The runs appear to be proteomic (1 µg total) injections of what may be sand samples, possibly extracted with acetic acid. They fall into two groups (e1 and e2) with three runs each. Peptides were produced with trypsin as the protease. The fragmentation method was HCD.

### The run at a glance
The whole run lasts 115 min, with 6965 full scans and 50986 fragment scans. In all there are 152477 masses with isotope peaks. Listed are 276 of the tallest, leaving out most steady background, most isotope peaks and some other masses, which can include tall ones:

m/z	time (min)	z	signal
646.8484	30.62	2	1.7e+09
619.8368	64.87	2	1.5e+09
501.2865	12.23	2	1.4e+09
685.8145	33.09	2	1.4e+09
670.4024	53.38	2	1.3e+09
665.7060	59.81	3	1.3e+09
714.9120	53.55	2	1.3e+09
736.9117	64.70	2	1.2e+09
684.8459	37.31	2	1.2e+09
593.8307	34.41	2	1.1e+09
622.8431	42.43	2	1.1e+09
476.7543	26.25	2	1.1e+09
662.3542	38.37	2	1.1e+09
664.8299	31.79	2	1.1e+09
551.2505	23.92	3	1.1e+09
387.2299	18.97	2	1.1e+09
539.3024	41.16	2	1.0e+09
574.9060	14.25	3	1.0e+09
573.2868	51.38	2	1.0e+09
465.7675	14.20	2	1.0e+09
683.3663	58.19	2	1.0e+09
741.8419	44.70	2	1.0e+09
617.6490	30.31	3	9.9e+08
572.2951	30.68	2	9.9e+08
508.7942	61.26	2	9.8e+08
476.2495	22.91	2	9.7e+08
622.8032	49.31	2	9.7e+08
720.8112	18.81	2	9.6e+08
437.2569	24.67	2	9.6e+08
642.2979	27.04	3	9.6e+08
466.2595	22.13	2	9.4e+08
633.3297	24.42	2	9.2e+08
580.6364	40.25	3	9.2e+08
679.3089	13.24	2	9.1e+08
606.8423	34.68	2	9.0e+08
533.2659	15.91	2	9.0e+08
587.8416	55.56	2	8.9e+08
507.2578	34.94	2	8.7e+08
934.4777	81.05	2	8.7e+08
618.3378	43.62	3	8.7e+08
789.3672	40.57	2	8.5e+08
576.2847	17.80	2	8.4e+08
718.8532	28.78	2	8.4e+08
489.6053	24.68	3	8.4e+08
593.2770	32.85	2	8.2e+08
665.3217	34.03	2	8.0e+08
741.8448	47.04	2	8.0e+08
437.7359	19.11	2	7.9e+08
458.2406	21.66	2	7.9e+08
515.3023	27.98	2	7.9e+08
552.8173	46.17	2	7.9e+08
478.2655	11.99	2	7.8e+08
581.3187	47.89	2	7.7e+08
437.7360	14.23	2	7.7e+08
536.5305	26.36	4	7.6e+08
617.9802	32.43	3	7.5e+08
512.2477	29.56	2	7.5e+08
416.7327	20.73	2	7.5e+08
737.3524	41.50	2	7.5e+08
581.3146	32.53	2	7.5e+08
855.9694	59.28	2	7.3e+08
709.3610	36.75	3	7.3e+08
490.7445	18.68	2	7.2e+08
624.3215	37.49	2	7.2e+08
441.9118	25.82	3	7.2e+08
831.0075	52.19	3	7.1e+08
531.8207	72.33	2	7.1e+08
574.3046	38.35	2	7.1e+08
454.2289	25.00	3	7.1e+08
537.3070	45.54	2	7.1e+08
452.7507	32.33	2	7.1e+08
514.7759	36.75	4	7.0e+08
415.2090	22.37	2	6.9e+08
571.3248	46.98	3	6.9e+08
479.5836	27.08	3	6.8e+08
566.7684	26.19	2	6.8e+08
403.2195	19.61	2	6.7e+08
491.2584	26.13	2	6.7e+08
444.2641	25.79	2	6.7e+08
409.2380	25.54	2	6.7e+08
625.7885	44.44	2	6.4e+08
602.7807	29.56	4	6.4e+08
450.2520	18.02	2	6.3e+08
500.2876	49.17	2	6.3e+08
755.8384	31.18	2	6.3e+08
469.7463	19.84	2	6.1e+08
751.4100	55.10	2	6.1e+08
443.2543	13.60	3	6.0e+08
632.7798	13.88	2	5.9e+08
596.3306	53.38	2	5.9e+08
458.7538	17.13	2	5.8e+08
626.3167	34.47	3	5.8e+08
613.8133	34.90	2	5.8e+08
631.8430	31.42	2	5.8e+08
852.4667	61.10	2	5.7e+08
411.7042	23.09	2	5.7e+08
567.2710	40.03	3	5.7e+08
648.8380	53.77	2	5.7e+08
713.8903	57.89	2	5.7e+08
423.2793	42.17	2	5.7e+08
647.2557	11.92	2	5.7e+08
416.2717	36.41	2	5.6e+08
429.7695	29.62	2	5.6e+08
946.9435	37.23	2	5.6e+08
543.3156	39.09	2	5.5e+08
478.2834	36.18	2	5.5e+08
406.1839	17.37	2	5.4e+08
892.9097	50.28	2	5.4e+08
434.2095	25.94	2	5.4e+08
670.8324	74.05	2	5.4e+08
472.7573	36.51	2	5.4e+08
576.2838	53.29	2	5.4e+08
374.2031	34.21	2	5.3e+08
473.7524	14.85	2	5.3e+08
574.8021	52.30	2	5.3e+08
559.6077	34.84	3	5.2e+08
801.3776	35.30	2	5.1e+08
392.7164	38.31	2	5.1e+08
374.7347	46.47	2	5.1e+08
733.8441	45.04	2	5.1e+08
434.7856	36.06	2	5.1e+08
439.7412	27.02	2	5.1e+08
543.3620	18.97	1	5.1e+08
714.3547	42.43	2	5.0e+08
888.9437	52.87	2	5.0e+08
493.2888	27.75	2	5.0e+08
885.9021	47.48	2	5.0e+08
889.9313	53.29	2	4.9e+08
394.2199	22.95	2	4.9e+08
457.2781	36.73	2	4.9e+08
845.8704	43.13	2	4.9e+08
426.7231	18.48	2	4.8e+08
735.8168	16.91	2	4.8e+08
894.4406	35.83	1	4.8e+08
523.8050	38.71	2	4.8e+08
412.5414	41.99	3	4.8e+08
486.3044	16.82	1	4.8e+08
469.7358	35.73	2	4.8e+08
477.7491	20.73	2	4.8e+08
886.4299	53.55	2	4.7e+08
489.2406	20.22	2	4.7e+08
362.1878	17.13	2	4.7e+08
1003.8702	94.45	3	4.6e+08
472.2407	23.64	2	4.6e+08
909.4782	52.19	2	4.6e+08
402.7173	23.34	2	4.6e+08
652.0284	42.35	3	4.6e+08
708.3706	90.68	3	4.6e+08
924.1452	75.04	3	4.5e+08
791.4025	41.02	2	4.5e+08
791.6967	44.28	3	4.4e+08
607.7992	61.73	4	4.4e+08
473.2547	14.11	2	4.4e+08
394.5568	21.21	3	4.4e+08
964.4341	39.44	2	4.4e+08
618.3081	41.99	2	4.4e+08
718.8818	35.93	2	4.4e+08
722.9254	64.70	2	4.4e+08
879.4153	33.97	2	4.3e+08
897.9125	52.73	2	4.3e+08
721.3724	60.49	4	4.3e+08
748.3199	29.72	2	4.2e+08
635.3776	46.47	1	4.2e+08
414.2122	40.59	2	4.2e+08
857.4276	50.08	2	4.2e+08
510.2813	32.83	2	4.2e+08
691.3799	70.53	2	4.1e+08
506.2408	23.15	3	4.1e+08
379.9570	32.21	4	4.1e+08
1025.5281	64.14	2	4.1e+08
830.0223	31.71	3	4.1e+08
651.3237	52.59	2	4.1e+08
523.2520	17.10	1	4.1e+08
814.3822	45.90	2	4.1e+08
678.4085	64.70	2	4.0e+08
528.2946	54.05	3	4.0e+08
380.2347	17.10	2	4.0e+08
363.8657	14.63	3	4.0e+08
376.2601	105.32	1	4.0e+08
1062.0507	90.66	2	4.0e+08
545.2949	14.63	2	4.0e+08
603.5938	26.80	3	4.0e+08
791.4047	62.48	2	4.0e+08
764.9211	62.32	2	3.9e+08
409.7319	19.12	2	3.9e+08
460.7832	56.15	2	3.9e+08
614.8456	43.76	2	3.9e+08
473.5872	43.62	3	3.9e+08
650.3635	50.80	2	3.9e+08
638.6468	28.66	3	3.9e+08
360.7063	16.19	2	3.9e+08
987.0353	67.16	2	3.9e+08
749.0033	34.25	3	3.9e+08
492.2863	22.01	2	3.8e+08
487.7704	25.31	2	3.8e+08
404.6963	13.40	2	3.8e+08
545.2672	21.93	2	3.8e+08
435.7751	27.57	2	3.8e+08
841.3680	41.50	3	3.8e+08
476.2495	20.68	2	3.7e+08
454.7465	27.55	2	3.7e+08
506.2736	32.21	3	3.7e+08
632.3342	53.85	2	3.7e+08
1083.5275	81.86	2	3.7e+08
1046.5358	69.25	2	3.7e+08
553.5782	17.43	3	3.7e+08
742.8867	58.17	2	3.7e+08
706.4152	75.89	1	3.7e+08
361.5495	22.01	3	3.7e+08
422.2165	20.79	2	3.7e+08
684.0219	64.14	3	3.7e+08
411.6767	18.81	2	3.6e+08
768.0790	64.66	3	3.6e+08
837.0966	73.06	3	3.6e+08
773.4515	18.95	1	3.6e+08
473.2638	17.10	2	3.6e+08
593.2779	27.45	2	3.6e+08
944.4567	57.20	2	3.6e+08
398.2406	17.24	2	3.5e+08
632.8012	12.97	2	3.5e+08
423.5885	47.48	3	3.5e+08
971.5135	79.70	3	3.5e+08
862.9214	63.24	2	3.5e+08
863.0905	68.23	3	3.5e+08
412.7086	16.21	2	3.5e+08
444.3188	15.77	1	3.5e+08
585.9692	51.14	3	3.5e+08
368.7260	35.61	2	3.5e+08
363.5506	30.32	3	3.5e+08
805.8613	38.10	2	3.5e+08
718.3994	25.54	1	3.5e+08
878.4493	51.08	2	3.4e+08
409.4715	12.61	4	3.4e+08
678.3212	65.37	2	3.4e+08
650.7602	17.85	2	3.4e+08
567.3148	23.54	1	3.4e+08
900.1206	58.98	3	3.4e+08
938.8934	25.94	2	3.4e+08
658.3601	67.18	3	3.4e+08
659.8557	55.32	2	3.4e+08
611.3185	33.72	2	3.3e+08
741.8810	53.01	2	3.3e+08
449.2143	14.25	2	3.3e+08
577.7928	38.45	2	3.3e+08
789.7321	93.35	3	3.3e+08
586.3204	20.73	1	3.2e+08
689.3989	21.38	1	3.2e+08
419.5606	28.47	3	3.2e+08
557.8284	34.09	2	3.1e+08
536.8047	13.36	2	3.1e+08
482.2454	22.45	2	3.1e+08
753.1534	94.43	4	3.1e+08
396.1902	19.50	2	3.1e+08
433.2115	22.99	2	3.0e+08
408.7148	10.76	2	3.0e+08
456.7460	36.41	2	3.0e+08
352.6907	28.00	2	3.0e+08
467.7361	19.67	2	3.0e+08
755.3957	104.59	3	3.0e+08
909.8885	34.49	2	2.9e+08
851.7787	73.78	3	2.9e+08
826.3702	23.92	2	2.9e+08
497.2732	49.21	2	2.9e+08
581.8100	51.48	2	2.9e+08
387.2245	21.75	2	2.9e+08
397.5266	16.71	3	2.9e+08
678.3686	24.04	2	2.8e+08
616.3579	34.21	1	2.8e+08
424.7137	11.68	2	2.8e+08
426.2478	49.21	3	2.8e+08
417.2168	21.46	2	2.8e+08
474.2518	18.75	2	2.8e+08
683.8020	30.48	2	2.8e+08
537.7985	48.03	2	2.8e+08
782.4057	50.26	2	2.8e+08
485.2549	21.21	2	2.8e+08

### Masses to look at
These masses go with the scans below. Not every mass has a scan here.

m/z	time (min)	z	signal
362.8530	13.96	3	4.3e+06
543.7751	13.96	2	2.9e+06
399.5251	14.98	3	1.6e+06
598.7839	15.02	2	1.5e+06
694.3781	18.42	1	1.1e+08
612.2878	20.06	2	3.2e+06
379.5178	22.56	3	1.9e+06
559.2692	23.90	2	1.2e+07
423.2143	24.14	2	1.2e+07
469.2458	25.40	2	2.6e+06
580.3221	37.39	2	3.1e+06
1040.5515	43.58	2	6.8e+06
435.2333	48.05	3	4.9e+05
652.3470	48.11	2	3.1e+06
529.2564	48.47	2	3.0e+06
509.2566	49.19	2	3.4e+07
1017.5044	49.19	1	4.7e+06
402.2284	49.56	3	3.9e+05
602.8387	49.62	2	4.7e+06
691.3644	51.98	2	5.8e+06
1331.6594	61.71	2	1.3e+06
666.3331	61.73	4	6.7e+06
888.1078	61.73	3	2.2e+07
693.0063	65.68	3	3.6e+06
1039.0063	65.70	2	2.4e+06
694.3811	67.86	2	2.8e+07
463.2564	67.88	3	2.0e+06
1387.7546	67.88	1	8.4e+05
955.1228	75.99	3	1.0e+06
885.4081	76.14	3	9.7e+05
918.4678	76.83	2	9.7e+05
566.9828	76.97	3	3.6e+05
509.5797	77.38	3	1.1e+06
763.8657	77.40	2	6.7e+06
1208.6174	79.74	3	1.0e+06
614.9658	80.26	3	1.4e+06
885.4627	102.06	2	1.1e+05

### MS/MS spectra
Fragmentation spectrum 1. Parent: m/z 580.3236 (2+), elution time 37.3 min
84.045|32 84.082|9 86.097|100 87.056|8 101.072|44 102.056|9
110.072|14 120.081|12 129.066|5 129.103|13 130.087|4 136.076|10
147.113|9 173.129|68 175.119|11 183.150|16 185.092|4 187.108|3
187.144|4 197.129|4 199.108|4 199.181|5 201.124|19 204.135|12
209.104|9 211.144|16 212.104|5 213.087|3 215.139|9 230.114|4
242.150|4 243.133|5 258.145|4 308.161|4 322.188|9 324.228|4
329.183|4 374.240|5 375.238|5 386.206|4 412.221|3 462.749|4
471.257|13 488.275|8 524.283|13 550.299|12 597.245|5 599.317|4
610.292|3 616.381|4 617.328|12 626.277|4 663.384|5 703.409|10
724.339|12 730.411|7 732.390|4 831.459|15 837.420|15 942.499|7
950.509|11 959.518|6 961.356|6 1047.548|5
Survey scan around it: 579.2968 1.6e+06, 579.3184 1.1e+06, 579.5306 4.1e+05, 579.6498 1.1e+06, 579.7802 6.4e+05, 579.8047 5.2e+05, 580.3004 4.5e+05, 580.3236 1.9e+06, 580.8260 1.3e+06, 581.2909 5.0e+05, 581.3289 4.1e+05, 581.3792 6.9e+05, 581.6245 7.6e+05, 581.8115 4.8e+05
Candidate: SLQTLENGLGK
Assignment confidence: near certain, 99%
Other candidates: n/a
Interpreted peaks:
mz,ion
147.113,y1
204.135,y2
374.240,y4
617.328,y6
730.411,y7
831.459,y8
959.518,y9
201.124,b2
329.183,b3
129.103,y1-H2O
130.087,y1-NH3
187.108,y2-NH3
471.257,y5-NH3
599.317,y6-H2O
942.499,y9-NH3
412.221,b4-H2O
173.129,a2
187.144,internal TL-CO
197.129,internal TL-H2O
212.104,internal QT-H2O
215.139,internal TL
230.114,internal QT
242.150,internal LQ
243.133,internal LE
84.045,Imm-E-H2O
84.082,Imm-K-NH3
86.097,Imm-L/I
87.056,Imm-N
101.072,Imm-Q
102.056,Imm-E

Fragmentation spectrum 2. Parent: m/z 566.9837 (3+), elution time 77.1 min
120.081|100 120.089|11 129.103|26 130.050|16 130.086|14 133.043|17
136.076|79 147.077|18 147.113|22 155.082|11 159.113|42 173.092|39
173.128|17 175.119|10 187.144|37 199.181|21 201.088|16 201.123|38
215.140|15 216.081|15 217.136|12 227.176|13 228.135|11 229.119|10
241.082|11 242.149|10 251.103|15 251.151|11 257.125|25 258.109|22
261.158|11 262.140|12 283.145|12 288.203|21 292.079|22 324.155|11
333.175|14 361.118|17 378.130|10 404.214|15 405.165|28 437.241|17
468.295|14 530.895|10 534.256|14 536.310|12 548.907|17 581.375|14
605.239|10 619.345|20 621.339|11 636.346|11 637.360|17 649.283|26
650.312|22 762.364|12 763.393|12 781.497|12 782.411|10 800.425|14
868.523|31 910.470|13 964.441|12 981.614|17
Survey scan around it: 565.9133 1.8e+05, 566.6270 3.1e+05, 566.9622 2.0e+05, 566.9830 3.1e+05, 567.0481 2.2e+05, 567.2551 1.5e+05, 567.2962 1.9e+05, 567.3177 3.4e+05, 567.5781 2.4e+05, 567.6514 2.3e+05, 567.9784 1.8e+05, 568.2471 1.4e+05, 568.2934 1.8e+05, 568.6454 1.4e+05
Candidate: AEC(+57.02)MLILSSIIHLAK
Assignment confidence: near certain, 99%
Other candidates: n/a
Interpreted peaks:
mz,ion
147.113,y1
468.295,y4
581.375,y5
781.497,y7
868.523,y8
981.614,y9
201.088,b2
361.118,b3
605.239,b5
129.103,y1-H2O
130.086,y1-NH3
201.123,y2-NH3
173.092,a2
133.043,Imm-C(cam)
Probably mixed in: DIDDFMMALDGSENK/3 at m/z 567.58, with b2 229.119, y2 261.158, y5 534.256, y6 649.283, y7 762.364, y9 964.441

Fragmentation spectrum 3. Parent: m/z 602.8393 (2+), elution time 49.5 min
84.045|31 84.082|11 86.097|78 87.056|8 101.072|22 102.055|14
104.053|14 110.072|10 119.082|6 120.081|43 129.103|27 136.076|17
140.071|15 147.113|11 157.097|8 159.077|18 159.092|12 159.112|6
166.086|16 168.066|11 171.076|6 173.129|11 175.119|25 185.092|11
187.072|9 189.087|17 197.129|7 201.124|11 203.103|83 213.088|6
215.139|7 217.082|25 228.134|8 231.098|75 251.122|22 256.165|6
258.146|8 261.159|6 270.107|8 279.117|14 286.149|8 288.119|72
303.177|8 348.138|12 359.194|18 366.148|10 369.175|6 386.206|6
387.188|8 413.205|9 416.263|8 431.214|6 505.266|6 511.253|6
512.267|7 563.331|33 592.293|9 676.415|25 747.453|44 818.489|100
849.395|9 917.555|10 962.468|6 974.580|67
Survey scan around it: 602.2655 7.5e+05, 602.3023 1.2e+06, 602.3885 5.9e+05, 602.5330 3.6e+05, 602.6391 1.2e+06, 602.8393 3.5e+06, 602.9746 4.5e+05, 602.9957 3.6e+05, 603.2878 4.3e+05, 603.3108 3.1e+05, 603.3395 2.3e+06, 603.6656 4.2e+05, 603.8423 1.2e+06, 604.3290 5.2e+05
Candidate: TEGVAAIFIQR
Assignment confidence: near certain, 99%
Other candidates: n/a
Interpreted peaks:
mz,ion
175.119,y1
303.177,y2
416.263,y3
563.331,y4
676.415,y5
747.453,y6
818.489,y7
917.555,y8
974.580,y9
231.098,b2
288.119,b3
387.188,b4
286.149,y2-NH3
213.088,b2-H2O
270.107,b3-H2O
369.175,b4-H2O
511.253,b6-H2O
203.103,a2
359.194,a4
129.103,internal GV-CO
157.097,internal GV
159.077,internal EG-CO
187.072,internal EG
228.134,internal GVA
256.165,internal AAI
261.159,internal IF
84.045,Imm-E-H2O
86.097,Imm-L/I
101.072,Imm-Q
102.055,Imm-E
120.081,Imm-F
Probably mixed in: SEITVNAQLEQSTEQK/3 at m/z 602.30, with y1 147.113, b2 217.082, b4 431.214, y4 505.266, y5 592.293, y7 849.395

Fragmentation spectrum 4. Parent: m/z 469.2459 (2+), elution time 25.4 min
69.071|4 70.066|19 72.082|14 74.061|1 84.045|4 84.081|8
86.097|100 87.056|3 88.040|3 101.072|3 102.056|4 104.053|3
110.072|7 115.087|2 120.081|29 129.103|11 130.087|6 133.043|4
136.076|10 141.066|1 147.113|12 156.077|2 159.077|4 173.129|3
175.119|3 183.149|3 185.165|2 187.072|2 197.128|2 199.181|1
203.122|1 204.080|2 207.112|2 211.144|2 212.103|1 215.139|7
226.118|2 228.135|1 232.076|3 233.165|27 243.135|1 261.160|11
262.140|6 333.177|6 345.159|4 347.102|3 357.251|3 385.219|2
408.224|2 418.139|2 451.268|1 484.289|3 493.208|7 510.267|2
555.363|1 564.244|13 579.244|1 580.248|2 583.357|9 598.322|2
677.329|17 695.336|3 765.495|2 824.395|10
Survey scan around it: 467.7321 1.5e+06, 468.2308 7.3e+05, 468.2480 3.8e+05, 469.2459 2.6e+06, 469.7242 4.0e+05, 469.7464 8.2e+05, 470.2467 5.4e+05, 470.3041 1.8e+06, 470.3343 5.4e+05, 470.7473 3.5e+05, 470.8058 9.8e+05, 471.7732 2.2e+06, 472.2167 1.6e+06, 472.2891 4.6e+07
Candidate: IFIAC(+57.02)ADK
Assignment confidence: near certain, 99%
Other candidates: n/a
Interpreted peaks:
mz,ion
147.113,y1
262.140,y2
333.177,y3
493.208,y4
564.244,y5
677.329,y6
824.395,y7
261.160,b2
129.103,y1-H2O
130.087,y1-NH3
233.165,a2
159.077,internal AD-CO
187.072,internal AD
204.080,internal AC(+57.02)-CO
232.076,internal AC(+57.02)
345.159,internal IAC(+57.02)
347.102,internal C(+57.02)AD
418.139,internal AC(+57.02)AD
84.081,Imm-K-NH3
86.097,Imm-L/I
88.040,Imm-D
120.081,Imm-F
133.043,Imm-C(cam)

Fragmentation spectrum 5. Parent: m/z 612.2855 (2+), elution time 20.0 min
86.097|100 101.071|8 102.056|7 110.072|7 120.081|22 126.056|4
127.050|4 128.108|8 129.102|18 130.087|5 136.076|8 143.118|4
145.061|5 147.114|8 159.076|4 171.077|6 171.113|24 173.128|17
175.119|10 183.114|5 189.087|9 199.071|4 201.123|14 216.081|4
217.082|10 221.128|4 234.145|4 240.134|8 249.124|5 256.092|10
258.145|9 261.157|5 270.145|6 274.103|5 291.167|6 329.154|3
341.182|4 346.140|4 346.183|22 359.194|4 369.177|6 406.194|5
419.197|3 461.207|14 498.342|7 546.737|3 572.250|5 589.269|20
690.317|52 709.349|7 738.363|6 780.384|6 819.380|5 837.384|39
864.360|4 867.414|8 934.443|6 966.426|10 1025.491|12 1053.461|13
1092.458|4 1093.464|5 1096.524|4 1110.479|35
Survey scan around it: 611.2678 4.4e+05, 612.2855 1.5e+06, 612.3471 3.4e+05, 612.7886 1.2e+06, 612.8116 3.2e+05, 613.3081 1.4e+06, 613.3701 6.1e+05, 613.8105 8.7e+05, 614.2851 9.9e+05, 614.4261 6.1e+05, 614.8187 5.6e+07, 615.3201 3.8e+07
Candidate: IGSEFTQDNGR
Assignment confidence: near certain, 99%
Other candidates: n/a
Interpreted peaks:
mz,ion
175.119,y1
346.183,y3
461.207,y4
589.269,y5
690.317,y6
837.384,y7
419.197,y7++
966.426,y8
1053.461,y9
1110.479,y10
171.113,b2
258.145,b3
329.154,y3-NH3
572.250,y5-NH3
819.380,y7-H2O
1092.458,y10-H2O
1093.464,y10-NH3
546.737,y10-H2O++
240.134,b3-H2O
369.177,b4-H2O
143.118,a2
127.050,internal GS-H2O
145.061,internal GS
189.087,internal SE-CO
199.071,internal SE-H2O
217.082,internal SE
221.128,internal FT-CO
249.124,internal FT
256.092,internal GSE-H2O
274.103,internal GSE
86.097,Imm-L/I
101.071,Imm-Q
102.056,Imm-E
120.081,Imm-F

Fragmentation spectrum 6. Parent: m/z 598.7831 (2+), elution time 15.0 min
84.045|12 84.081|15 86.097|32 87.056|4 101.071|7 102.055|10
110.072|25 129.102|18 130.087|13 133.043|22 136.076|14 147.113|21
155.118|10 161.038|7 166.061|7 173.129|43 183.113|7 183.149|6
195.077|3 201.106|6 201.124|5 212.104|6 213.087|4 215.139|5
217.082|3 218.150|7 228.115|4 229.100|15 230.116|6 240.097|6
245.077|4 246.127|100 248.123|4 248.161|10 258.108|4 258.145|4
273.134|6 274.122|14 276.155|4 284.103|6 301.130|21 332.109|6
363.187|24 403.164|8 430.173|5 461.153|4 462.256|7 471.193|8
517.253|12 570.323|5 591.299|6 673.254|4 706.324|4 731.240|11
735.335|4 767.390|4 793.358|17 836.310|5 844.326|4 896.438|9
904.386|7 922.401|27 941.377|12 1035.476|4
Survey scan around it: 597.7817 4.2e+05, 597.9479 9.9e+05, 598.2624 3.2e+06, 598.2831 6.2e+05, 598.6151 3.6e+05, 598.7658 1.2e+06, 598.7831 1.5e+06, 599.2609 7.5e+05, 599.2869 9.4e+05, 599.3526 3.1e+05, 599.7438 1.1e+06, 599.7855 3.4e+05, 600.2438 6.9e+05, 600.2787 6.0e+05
Candidate: YHEEGGYITK
Assignment confidence: near certain, 99%
Other candidates: n/a
Interpreted peaks:
mz,ion
147.113,y1
248.161,y2
767.390,y7
896.438,y8
517.253,y9++
301.130,b2
430.173,b3
673.254,b6
129.102,y1-H2O
130.087,y1-NH3
273.134,a2
84.045,Imm-E-H2O
84.081,Imm-K-NH3
86.097,Imm-L/I
102.055,Imm-E
110.072,Imm-H
136.076,Imm-Y

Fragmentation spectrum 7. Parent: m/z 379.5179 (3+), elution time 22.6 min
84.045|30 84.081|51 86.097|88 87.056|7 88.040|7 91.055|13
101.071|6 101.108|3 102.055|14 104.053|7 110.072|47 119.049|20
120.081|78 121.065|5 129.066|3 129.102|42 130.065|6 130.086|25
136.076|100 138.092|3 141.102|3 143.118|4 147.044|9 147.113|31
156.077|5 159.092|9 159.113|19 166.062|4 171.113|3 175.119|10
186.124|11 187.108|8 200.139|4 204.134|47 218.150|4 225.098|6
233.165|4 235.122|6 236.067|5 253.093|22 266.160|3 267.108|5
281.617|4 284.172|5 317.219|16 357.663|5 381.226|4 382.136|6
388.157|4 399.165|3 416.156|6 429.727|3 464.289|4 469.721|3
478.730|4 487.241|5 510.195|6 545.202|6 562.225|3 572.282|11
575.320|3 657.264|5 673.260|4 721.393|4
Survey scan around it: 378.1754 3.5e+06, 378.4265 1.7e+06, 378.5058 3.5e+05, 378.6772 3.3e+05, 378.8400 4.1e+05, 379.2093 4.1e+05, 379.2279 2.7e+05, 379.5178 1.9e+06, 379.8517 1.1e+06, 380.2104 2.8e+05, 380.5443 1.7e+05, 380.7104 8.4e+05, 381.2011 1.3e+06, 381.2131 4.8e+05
Candidate: YDHEQFLGK
Assignment confidence: near certain, 99%
Other candidates: n/a
Interpreted peaks:
mz,ion
147.113,y1
204.134,y2
317.219,y3
159.113,y3++
464.289,y4
721.393,y6
429.727,y7++
487.241,y8++
416.156,b3
545.202,b4
673.260,b5
129.102,y1-H2O
130.086,y1-NH3
186.124,y2-H2O
187.108,y2-NH3
575.320,y5-NH3
478.730,y8-NH3++
143.118,internal LG-CO
171.113,internal LG
225.098,internal DH-CO
253.093,internal DH
267.108,internal HE
382.136,internal DHE
510.195,internal DHEQ
84.045,Imm-E-H2O
84.081,Imm-K-NH3
86.097,Imm-L/I
88.040,Imm-D
101.071,Imm-Q
101.108,Imm-K
102.055,Imm-E
110.072,Imm-H
120.081,Imm-F
136.076,Imm-Y

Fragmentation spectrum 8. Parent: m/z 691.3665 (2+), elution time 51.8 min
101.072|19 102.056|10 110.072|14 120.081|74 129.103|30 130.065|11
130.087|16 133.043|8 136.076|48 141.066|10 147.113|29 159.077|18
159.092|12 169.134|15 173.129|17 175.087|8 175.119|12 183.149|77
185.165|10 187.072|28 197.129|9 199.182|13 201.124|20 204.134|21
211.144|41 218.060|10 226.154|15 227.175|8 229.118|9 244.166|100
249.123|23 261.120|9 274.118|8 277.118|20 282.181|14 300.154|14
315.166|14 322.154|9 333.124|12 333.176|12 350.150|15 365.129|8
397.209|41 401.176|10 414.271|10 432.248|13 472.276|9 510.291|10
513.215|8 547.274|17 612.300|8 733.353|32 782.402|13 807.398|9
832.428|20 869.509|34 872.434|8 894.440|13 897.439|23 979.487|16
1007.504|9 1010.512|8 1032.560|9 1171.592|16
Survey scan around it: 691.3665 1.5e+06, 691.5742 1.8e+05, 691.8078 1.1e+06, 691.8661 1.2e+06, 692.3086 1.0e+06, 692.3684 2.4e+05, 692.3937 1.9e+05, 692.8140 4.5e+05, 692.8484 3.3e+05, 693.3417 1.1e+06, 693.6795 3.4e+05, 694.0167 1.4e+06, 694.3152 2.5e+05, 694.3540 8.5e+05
Candidate: PLADIADVDIDPK
Assignment confidence: near certain, 99%
Other candidates: n/a
Interpreted peaks:
mz,ion
147.113,y1
244.166,y2
472.276,y4
872.434,y8
1171.592,y11
211.144,b2
282.181,b3
397.209,b4
510.291,b5
129.103,y1-H2O
130.087,y1-NH3
226.154,y2-H2O
183.149,a2
300.154,internal LAD
Probably mixed in: GEGC(+57.02)FVWDVEGK/2 at m/z 691.81, with b2 187.072, y2 204.134, y3 333.176, y4 432.248, y5 547.274, y6 733.353, y8 979.487

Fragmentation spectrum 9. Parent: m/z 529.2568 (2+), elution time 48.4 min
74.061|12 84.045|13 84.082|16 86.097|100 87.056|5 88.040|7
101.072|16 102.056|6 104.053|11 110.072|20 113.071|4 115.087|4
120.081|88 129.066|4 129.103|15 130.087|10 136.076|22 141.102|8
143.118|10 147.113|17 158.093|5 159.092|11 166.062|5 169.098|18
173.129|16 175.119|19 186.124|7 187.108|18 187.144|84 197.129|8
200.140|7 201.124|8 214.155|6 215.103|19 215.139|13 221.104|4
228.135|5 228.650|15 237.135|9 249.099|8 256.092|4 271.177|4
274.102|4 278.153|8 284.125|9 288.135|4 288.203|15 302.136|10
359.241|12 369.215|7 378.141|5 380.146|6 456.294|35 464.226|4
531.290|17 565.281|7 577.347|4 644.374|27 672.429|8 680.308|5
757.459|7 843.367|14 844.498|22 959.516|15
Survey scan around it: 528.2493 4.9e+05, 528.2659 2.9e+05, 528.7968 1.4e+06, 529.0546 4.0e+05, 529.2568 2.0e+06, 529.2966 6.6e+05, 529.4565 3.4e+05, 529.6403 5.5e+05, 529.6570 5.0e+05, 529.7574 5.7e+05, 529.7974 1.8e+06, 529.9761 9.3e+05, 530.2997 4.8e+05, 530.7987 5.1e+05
Candidate: TLYDTWMK
Assignment confidence: near certain, 99%
Other candidates: n/a
Interpreted peaks:
mz,ion
147.113,y1
278.153,y2
565.281,y4
680.308,y5
843.367,y6
215.139,b2
129.103,y1-H2O
130.087,y1-NH3
197.129,b2-H2O
74.061,a1
187.144,a2
380.146,internal YDT
84.082,Imm-K-NH3
86.097,Imm-L/I
88.040,Imm-D
104.053,Imm-M
136.076,Imm-Y
159.092,Imm-W
Probably mixed in: VDSLLNELR/2 at m/z 529.80, with y1 175.119, b2 215.103, y2 288.203, b3 302.136, y4 531.290, y5 644.374, y6 757.459, y8 959.516

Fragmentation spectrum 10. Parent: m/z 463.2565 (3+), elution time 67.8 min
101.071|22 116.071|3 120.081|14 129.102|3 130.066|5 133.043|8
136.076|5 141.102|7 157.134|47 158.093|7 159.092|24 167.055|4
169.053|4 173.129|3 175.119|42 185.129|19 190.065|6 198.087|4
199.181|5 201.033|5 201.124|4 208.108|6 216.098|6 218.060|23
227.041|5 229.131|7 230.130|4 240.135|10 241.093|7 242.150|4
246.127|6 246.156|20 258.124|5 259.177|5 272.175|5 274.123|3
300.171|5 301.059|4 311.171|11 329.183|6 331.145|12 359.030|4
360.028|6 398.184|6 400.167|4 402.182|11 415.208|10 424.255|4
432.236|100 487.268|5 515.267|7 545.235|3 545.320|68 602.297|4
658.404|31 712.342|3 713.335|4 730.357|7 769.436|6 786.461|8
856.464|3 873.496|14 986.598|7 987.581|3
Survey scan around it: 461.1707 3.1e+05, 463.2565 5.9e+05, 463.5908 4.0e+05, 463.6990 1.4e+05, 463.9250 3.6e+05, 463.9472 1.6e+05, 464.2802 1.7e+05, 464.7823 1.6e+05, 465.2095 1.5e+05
Candidate: ALGC(+57.02)LSQLIWAR
Assignment confidence: near certain, 99%
Other candidates: n/a
Interpreted peaks:
mz,ion
175.119,y1
246.156,y2
432.236,y3
545.320,y4
658.404,y5
786.461,y6
873.496,y7
185.129,b2
242.150,b3
402.182,b4
515.267,b5
602.297,b6
730.357,b7
158.093,y1-NH3
229.131,y2-NH3
415.208,y3-NH3
208.108,y3-NH3++
769.436,y6-NH3
856.464,y7-NH3
712.342,b7-H2O
713.335,b7-NH3
157.134,a2
487.268,a5
173.129,internal LS-CO
190.065,internal GC(+57.02)-CO
198.087,internal SQ-H2O
201.124,internal LS
216.098,internal SQ
218.060,internal GC(+57.02)
230.130,internal WA-CO
246.127,internal C(+57.02)L-CO
258.124,internal WA
272.175,internal IW-CO
274.123,internal C(+57.02)L
300.171,internal IW
311.171,internal LSQ-H2O
329.183,internal LSQ
331.145,internal LGC(+57.02)
101.071,Imm-Q
133.043,Imm-C(cam)
159.092,Imm-W

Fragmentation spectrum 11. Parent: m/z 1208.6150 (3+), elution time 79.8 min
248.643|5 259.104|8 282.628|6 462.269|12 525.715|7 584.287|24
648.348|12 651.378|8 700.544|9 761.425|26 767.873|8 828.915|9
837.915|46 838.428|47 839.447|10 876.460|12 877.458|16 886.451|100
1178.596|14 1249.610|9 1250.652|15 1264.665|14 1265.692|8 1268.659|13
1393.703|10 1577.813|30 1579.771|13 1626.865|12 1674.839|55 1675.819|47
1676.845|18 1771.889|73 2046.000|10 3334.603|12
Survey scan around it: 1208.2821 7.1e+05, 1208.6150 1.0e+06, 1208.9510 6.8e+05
Candidate: SNGLGPVIAGN(+0.98)SSLPVINC(+57.02)PPPSESTSLDIWSSLR at M+1
Assignment confidence: toss-up, 55%
Other candidates: SN(+0.98)GLGPVIAGNSSLPVINC(+57.02)PPPSESTSLDIWSSLR at M+1 - long shot, 25%; SNGLGPVIAGNSSLPVINC(+57.02)PPPSESTSLDIWSSLR at M+2 - long shot, 5%; none of these - long shot, 15%
The 1 Da shift has two readings: isotope or deamidation.
Interpreted peaks, assuming the first:
mz,ion
462.269,y4
648.348,y5
761.425,y6
876.460,y7
1264.665,y11
1393.703,y12
1674.839,y15
837.915,y15++
1771.889,y16
886.451,y16++
259.104,b3
1268.659,b14
828.915,y15-H2O++
1250.652,b14-H2O
584.287,internal PVINC(+57.02)
877.458,y7 13C

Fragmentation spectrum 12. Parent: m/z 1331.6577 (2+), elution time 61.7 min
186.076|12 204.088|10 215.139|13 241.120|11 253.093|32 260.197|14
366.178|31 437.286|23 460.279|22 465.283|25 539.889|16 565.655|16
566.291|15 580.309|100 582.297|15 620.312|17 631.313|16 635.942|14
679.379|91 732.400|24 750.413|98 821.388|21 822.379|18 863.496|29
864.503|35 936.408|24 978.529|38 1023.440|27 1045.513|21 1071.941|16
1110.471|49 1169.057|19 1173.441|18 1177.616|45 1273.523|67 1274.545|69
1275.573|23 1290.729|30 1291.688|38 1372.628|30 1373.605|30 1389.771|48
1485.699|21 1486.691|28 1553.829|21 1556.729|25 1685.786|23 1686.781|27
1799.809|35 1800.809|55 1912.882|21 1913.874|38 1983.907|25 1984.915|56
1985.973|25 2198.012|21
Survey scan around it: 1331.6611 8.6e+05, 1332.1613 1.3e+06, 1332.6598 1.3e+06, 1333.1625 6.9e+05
Candidate: LTLHDVAIDQALVYSSDSNC(+57.02)AELK
Assignment confidence: near certain, 99%
Other candidates: n/a
Interpreted peaks:
mz,ion
260.197,y2
460.279,y4
620.312,y5
821.388,y7
936.408,y8
1023.440,y9
1110.471,y10
1273.523,y11
1372.628,y12
1485.699,y13
1556.729,y14
1799.809,y16
1912.882,y17
1983.907,y18
2198.012,y20
215.139,b2
465.283,b4
580.309,b5
679.379,b6
750.413,b7
863.496,b8
978.529,b9
1177.616,b11
1389.771,b13
732.400,b7-H2O
437.286,a4
253.093,internal HD
366.178,internal LHD
1486.691,y13 13C
1800.809,y16 13C
1913.874,y17 13C
1984.915,y18 13C

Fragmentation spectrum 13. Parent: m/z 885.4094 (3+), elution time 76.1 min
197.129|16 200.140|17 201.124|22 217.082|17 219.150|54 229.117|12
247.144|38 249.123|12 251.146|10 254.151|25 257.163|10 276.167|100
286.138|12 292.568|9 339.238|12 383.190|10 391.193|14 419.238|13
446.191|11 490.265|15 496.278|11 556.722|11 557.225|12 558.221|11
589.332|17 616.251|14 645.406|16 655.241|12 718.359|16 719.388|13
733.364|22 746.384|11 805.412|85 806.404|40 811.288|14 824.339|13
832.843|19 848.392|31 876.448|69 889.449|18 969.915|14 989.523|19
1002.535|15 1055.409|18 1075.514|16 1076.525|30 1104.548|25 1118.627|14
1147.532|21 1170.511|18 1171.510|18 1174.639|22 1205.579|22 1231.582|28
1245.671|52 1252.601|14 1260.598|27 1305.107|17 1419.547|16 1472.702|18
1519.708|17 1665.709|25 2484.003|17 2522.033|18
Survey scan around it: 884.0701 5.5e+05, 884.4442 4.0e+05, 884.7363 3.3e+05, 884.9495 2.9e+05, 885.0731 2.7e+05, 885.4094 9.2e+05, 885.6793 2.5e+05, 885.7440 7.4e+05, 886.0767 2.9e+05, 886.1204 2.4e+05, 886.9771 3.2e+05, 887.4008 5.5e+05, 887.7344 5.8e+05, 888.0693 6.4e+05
Candidate: VFLNDDEHAEMFTDLASEVVDTR at M+1
Assignment confidence: near certain, 98%
Other candidates: n/a
Interpreted peaks:
mz,ion
276.167,y2
391.193,y3
490.265,y4
589.332,y5
718.359,y6
805.412,y7
876.448,y8
989.523,y9
1104.548,y10
1205.579,y11
247.144,b2
1170.511,b10
832.843,b14++
733.364,y13-H2O++
824.339,b14-NH3++
219.150,a2
1171.510,b10 13C

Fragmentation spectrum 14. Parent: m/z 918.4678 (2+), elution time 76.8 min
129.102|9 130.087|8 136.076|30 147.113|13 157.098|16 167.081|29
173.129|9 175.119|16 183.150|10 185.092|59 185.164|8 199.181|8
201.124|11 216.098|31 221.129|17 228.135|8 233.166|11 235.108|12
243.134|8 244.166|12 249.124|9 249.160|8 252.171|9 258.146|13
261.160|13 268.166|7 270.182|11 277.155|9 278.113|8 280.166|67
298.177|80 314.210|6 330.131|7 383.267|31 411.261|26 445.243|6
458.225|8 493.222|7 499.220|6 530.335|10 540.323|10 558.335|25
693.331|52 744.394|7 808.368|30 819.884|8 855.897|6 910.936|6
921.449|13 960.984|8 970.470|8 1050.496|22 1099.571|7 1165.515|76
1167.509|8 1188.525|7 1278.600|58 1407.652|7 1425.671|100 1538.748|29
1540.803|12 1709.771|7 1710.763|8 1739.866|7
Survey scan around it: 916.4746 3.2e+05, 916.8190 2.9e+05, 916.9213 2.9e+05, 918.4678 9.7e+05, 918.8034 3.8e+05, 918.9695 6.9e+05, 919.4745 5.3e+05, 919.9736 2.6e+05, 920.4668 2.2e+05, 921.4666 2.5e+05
Candidate: PSIIFIDEIDSLC(+57.02)SAR
Assignment confidence: near certain, 99%
Other candidates: n/a
Interpreted peaks:
mz,ion
175.119,y1
493.222,y4
693.331,y6
808.368,y7
921.449,y8
1050.496,y9
1165.515,y10
1278.600,y11
1425.671,y12
1538.748,y13
185.092,b2
298.177,b3
411.261,b4
558.335,b5
1407.652,y12-H2O
167.081,b2-H2O
280.166,b3-H2O
540.323,b5-H2O
157.098,a2
270.182,a3
383.267,a4
530.335,a5
173.129,internal SI-CO
201.124,internal SI
233.166,internal IF-CO
243.134,internal EI
261.160,internal IF
314.210,internal SII

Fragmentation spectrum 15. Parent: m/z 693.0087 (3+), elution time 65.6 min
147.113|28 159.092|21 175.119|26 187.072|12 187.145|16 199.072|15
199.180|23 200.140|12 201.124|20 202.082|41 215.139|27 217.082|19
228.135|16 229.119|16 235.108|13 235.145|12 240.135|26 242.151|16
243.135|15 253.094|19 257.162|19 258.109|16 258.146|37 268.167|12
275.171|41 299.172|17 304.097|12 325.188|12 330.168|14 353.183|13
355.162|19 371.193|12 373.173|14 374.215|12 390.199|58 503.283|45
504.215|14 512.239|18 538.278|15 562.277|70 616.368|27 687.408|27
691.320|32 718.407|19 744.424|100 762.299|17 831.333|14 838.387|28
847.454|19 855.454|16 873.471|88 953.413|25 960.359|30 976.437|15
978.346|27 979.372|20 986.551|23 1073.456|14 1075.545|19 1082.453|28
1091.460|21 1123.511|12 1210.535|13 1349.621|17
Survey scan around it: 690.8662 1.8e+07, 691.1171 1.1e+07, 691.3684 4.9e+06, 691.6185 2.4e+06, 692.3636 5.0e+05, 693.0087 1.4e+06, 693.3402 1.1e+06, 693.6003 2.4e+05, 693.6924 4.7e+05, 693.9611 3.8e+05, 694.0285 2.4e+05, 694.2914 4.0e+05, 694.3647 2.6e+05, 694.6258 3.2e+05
Candidate: MGDTVEESELIEGALIDQK
Assignment confidence: near certain, 99%
Other candidates: n/a
Interpreted peaks:
mz,ion
147.113,y1
275.171,y2
390.199,y3
503.283,y4
616.368,y5
687.408,y6
744.424,y7
873.471,y8
986.551,y9
304.097,b3
504.215,b5
762.299,b7
1091.460,b10
257.162,y2-H2O
258.146,y2-NH3
373.173,y3-NH3
855.454,y8-H2O
960.359,b9-H2O
1073.456,b10-H2O
187.072,internal EG
199.072,internal DT-H2O
201.124,internal TV
215.139,internal EL-CO
217.082,internal DT
229.119,internal VE
242.151,internal GAL
243.135,internal EL
258.109,internal EGA
330.168,internal TVE
371.193,internal IEGA

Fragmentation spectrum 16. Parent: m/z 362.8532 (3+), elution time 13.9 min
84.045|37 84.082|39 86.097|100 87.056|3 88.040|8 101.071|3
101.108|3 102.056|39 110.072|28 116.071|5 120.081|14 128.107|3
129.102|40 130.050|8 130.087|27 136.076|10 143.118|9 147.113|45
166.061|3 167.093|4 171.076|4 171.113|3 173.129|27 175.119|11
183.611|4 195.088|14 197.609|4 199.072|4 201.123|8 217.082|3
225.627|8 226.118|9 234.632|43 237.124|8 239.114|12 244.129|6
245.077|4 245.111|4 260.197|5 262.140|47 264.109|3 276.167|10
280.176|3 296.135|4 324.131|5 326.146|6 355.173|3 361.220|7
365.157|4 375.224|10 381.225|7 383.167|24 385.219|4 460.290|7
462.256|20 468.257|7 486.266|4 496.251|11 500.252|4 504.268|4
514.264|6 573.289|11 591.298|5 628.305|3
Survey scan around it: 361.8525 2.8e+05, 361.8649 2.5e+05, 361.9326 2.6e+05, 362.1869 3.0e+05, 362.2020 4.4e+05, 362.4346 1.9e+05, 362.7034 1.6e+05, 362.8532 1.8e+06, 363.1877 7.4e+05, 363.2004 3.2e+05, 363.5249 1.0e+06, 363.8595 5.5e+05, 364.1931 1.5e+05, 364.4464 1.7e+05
Candidate: STHGIESLDK
Assignment confidence: near certain, 99%
Other candidates: n/a
Interpreted peaks:
mz,ion
147.113,y1
262.140,y2
375.224,y3
462.256,y4
591.298,y5
326.146,b3
383.167,b4
496.251,b5
129.102,y1-H2O
130.087,y1-NH3
244.129,y2-H2O
245.111,y2-NH3
573.289,y5-H2O
171.076,b2-H2O
365.157,b4-H2O
355.173,a4
468.257,a5
143.118,internal GI-CO
167.093,internal HG-CO
171.113,internal GI
173.129,internal SL-CO
195.088,internal HG
199.072,internal ES-H2O
201.123,internal SL
217.082,internal ES
239.114,internal TH
296.135,internal THG
84.045,Imm-E-H2O
84.082,Imm-K-NH3
86.097,Imm-L/I
88.040,Imm-D
101.108,Imm-K
102.056,Imm-E
110.072,Imm-H

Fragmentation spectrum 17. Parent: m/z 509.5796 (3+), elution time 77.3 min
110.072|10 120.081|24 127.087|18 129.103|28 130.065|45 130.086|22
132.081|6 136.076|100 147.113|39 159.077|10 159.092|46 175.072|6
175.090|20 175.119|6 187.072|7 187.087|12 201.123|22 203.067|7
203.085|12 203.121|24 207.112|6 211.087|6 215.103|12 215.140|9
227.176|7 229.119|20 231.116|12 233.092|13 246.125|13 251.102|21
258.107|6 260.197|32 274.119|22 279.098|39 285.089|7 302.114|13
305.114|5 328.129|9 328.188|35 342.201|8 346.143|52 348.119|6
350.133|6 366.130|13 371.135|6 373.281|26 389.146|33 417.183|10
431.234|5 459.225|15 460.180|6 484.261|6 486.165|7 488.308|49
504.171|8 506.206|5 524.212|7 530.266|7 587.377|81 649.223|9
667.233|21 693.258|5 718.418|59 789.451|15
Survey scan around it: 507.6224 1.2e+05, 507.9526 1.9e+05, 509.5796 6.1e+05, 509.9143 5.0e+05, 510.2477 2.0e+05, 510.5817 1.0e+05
Candidate: YDSWDAAMVDLLK
Assignment confidence: near certain, 99%
Other candidates: n/a
Interpreted peaks:
mz,ion
147.113,y1
260.197,y2
373.281,y3
488.308,y4
587.377,y5
718.418,y6
789.451,y7
279.098,b2
366.130,b3
667.233,b5
129.103,y1-H2O
130.086,y1-NH3
348.119,b3-H2O
649.223,b5-H2O
251.102,a2
159.077,internal DA-CO
175.072,internal DS-CO
175.090,internal AM-CO
187.072,internal DA
201.123,internal DL-CO
203.067,internal DS
203.085,internal AM
203.121,internal MV-CO
215.103,internal VD
227.176,internal LL
229.119,internal DL
231.116,internal MV
246.125,internal SW-CO
258.107,internal DAA
274.119,internal SW
302.114,internal WD
328.188,internal VDL
342.201,internal DLL
346.143,internal MVD
371.135,internal DSW-H2O
389.146,internal DSW
417.183,internal AMVD
459.225,internal MVDL
460.180,internal SWDA
504.171,internal DSWD
136.076,Imm-Y
159.092,Imm-W

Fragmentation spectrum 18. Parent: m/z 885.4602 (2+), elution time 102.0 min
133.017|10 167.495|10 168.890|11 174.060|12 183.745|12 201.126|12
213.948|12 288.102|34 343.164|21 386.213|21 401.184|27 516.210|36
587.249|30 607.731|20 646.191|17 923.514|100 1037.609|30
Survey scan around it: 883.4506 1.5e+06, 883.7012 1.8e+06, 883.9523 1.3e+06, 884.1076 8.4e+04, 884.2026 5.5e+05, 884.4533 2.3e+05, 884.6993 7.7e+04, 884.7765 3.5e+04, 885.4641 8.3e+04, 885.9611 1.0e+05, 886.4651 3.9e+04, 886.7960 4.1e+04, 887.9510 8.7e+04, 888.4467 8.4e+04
Candidate: (+42.01)-MNLDAFLPPMLVPNR
Assignment confidence: near certain, 99%
Other candidates: n/a
Interpreted peaks:
mz,ion
386.213,y3
923.514,y8
174.060,b1
288.102,b2
401.184,b3
516.210,b4
587.249,b5
343.164,internal NLD

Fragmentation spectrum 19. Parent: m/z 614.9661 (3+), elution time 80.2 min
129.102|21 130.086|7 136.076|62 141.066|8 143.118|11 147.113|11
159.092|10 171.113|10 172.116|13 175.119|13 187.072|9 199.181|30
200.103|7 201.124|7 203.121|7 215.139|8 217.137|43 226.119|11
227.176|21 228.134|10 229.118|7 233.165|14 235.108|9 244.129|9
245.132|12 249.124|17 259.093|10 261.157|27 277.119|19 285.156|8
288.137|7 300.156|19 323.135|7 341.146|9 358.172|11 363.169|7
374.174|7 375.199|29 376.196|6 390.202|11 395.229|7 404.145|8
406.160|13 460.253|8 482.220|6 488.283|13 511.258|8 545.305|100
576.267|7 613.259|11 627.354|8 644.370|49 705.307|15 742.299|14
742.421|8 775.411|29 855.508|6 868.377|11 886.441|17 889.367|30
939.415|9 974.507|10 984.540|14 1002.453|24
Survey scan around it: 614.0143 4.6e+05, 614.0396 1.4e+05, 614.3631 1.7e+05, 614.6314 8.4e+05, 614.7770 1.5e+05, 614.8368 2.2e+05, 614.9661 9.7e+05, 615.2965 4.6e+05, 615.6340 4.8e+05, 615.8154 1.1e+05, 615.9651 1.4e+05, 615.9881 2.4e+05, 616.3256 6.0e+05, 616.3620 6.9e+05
Candidate: unidentified

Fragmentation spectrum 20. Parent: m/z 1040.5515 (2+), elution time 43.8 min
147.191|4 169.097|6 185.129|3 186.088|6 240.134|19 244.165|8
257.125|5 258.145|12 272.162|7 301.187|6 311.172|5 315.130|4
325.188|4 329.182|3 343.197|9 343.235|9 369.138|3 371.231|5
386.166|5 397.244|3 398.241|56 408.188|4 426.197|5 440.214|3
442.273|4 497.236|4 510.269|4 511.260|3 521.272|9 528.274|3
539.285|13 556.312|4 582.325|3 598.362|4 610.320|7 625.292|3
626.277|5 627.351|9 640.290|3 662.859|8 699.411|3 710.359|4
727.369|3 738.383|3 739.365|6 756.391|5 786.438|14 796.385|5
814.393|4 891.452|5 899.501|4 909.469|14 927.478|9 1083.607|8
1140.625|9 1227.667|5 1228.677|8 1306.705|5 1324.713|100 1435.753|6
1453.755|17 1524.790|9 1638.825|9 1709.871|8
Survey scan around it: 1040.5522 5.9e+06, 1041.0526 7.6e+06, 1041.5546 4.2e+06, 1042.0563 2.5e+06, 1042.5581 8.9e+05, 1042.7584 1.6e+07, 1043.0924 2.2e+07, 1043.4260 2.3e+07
Candidate: VSAIANAEPSGPSISTSIPGPK
Assignment confidence: near certain, 99%
Other candidates: n/a
Interpreted peaks:
mz,ion
244.165,y2
301.187,y3
398.241,y4
598.362,y6
699.411,y7
786.438,y8
1083.607,y11
1140.625,y12
1227.667,y13
1324.713,y14
662.859,y14++
1453.755,y15
727.369,y15++
1524.790,y16
1638.825,y17
1709.871,y18
258.145,b3
371.231,b4
442.273,b5
556.312,b6
627.351,b7
756.391,b8
1306.705,y14-H2O
1435.753,y15-H2O
169.097,b2-H2O
240.134,b3-H2O
539.285,b6-NH3
610.320,b7-NH3
738.383,b8-H2O
739.365,b8-NH3
343.235,a4
185.129,internal AI
186.088,internal AN
257.125,internal ANA
272.162,internal SAI
315.130,internal NAE
343.197,internal SAIA
386.166,internal ANAE
426.197,internal PSGPS

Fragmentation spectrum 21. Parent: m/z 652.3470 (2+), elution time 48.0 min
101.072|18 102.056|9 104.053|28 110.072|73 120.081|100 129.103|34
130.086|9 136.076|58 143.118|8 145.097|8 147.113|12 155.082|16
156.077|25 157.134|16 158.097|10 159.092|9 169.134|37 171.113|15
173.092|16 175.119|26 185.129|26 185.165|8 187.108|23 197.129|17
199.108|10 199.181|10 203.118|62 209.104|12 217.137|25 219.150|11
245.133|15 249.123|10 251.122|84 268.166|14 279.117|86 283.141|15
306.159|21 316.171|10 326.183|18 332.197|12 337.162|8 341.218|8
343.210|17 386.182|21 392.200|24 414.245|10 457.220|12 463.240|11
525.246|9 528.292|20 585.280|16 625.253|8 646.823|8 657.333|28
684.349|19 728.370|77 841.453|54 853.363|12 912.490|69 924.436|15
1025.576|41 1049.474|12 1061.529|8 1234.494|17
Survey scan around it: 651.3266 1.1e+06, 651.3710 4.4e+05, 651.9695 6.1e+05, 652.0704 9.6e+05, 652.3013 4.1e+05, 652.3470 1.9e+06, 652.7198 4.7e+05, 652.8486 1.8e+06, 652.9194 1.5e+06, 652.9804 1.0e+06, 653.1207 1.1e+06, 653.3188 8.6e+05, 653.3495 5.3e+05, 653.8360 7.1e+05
Candidate: FMIALAENAPAR
Assignment confidence: near certain, 99%
Other candidates: n/a
Interpreted peaks:
mz,ion
175.119,y1
343.210,y3
414.245,y4
528.292,y5
657.333,y6
728.370,y7
841.453,y8
912.490,y9
1025.576,y10
279.117,b2
392.200,b3
463.240,b4
326.183,y3-NH3
251.122,a2
157.134,internal IA-CO
185.129,internal IA
217.137,internal MI-CO
245.133,internal MI
283.141,internal NAP
316.171,internal MIA
102.056,Imm-E
104.053,Imm-M
120.081,Imm-F

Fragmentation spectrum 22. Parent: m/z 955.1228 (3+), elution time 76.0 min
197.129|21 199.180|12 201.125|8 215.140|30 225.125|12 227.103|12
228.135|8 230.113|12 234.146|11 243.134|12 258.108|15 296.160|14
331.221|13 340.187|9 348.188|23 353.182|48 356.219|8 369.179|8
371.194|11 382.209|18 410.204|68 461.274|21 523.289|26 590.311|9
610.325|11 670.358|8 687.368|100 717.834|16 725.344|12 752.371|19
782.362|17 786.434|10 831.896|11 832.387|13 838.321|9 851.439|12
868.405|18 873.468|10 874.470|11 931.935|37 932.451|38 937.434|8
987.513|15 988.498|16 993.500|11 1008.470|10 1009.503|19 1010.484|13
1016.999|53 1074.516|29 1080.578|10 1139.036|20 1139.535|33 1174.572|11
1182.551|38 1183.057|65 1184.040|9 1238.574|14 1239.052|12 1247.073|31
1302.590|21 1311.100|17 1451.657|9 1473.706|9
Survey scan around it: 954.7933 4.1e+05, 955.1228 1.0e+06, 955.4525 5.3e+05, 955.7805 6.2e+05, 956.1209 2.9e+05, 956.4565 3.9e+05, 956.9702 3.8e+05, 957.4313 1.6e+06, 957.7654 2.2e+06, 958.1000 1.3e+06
Candidate: EIQESEDGISLVESEWSQLEEDRR
Assignment confidence: very likely, 90%
Other candidates: n/a
Interpreted peaks:
mz,ion
331.221,y2
717.834,y11++
782.362,y12++
831.896,y13++
988.498,y16++
1016.999,y17++
1074.516,y18++
1139.036,y19++
1182.551,y20++
1247.073,y21++
1311.100,y22++
243.134,b2
371.194,b3
1238.574,y21-NH3++
1302.590,y22-NH3++
225.125,b2-H2O
353.182,b3-H2O
215.140,a2
1139.535,y19++ 13C
1183.057,y20++ 13C

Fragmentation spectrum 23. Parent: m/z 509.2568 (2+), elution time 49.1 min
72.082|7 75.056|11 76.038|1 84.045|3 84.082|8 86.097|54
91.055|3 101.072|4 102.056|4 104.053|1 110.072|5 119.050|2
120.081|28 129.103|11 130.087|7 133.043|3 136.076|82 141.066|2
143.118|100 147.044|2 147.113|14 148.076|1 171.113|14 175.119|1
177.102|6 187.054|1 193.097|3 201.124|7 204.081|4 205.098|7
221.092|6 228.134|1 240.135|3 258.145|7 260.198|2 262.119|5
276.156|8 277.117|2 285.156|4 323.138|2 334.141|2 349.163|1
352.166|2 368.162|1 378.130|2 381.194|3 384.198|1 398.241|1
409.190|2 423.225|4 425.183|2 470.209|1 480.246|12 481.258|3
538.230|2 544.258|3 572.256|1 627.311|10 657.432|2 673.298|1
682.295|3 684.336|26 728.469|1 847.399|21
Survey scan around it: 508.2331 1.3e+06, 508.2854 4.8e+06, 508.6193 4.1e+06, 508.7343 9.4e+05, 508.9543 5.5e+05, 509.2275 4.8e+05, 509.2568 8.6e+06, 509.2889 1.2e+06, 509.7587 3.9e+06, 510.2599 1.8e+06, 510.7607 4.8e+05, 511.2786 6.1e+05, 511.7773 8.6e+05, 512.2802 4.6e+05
Candidate: GIYGFGFEK
Assignment confidence: near certain, 99%
Other candidates: n/a
Interpreted peaks:
mz,ion
147.113,y1
276.156,y2
423.225,y3
480.246,y4
627.311,y5
684.336,y6
847.399,y7
171.113,b2
129.103,y1-H2O
130.087,y1-NH3
258.145,y2-H2O
143.118,a2
177.102,internal GF-CO
193.097,internal YG-CO
205.098,internal GF
221.092,internal YG
262.119,internal GFG
277.117,internal FE
334.141,internal GFE
352.166,internal FGF
368.162,internal YGF
409.190,internal GFGF
425.183,internal YGFG
84.045,Imm-E-H2O
84.082,Imm-K-NH3
86.097,Imm-L/I
102.056,Imm-E
120.081,Imm-F
136.076,Imm-Y

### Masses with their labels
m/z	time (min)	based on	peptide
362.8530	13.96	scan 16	STHGIESLDK
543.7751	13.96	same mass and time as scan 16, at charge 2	STHGIESLDK
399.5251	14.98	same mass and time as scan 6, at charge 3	YHEEGGYITK
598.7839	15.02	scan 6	YHEEGGYITK
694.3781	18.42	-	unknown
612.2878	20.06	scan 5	IGSEFTQDNGR
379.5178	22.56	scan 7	YDHEQFLGK
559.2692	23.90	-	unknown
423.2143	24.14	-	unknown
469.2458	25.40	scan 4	IFIAC(+57.02)ADK
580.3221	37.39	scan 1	SLQTLENGLGK
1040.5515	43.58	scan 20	VSAIANAEPSGPSISTSIPGPK
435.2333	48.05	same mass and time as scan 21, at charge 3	FMIALAENAPAR
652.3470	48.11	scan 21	FMIALAENAPAR
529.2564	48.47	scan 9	TLYDTWMK
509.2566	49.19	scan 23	GIYGFGFEK
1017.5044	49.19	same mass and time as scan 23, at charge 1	GIYGFGFEK
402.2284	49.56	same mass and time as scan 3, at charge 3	TEGVAAIFIQR
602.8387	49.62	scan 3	TEGVAAIFIQR
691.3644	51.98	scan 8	PLADIADVDIDPK
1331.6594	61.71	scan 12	LTLHDVAIDQALVYSSDSNC(+57.02)AELK
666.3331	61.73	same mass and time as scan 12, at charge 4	LTLHDVAIDQALVYSSDSNC(+57.02)AELK
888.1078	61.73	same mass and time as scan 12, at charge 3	LTLHDVAIDQALVYSSDSNC(+57.02)AELK
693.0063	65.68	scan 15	MGDTVEESELIEGALIDQK
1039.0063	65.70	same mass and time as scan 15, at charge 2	MGDTVEESELIEGALIDQK
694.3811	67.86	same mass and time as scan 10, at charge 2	ALGC(+57.02)LSQLIWAR
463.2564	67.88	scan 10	ALGC(+57.02)LSQLIWAR
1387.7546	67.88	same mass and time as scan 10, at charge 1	ALGC(+57.02)LSQLIWAR
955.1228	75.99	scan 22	EIQESEDGISLVESEWSQLEEDRR
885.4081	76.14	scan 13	VFLNDDEHAEMFTDLASEVVDTR at M+1
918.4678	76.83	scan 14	PSIIFIDEIDSLC(+57.02)SAR
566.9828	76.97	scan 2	AEC(+57.02)MLILSSIIHLAK
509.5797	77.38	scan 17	YDSWDAAMVDLLK
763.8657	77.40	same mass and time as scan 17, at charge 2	YDSWDAAMVDLLK
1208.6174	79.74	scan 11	SNGLGPVIAGN(+0.98)SSLPVINC(+57.02)PPPSESTSLDIWSSLR at M+1 (uncertain)
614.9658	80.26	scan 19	unknown
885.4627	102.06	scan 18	(+42.01)-MNLDAFLPPMLVPNR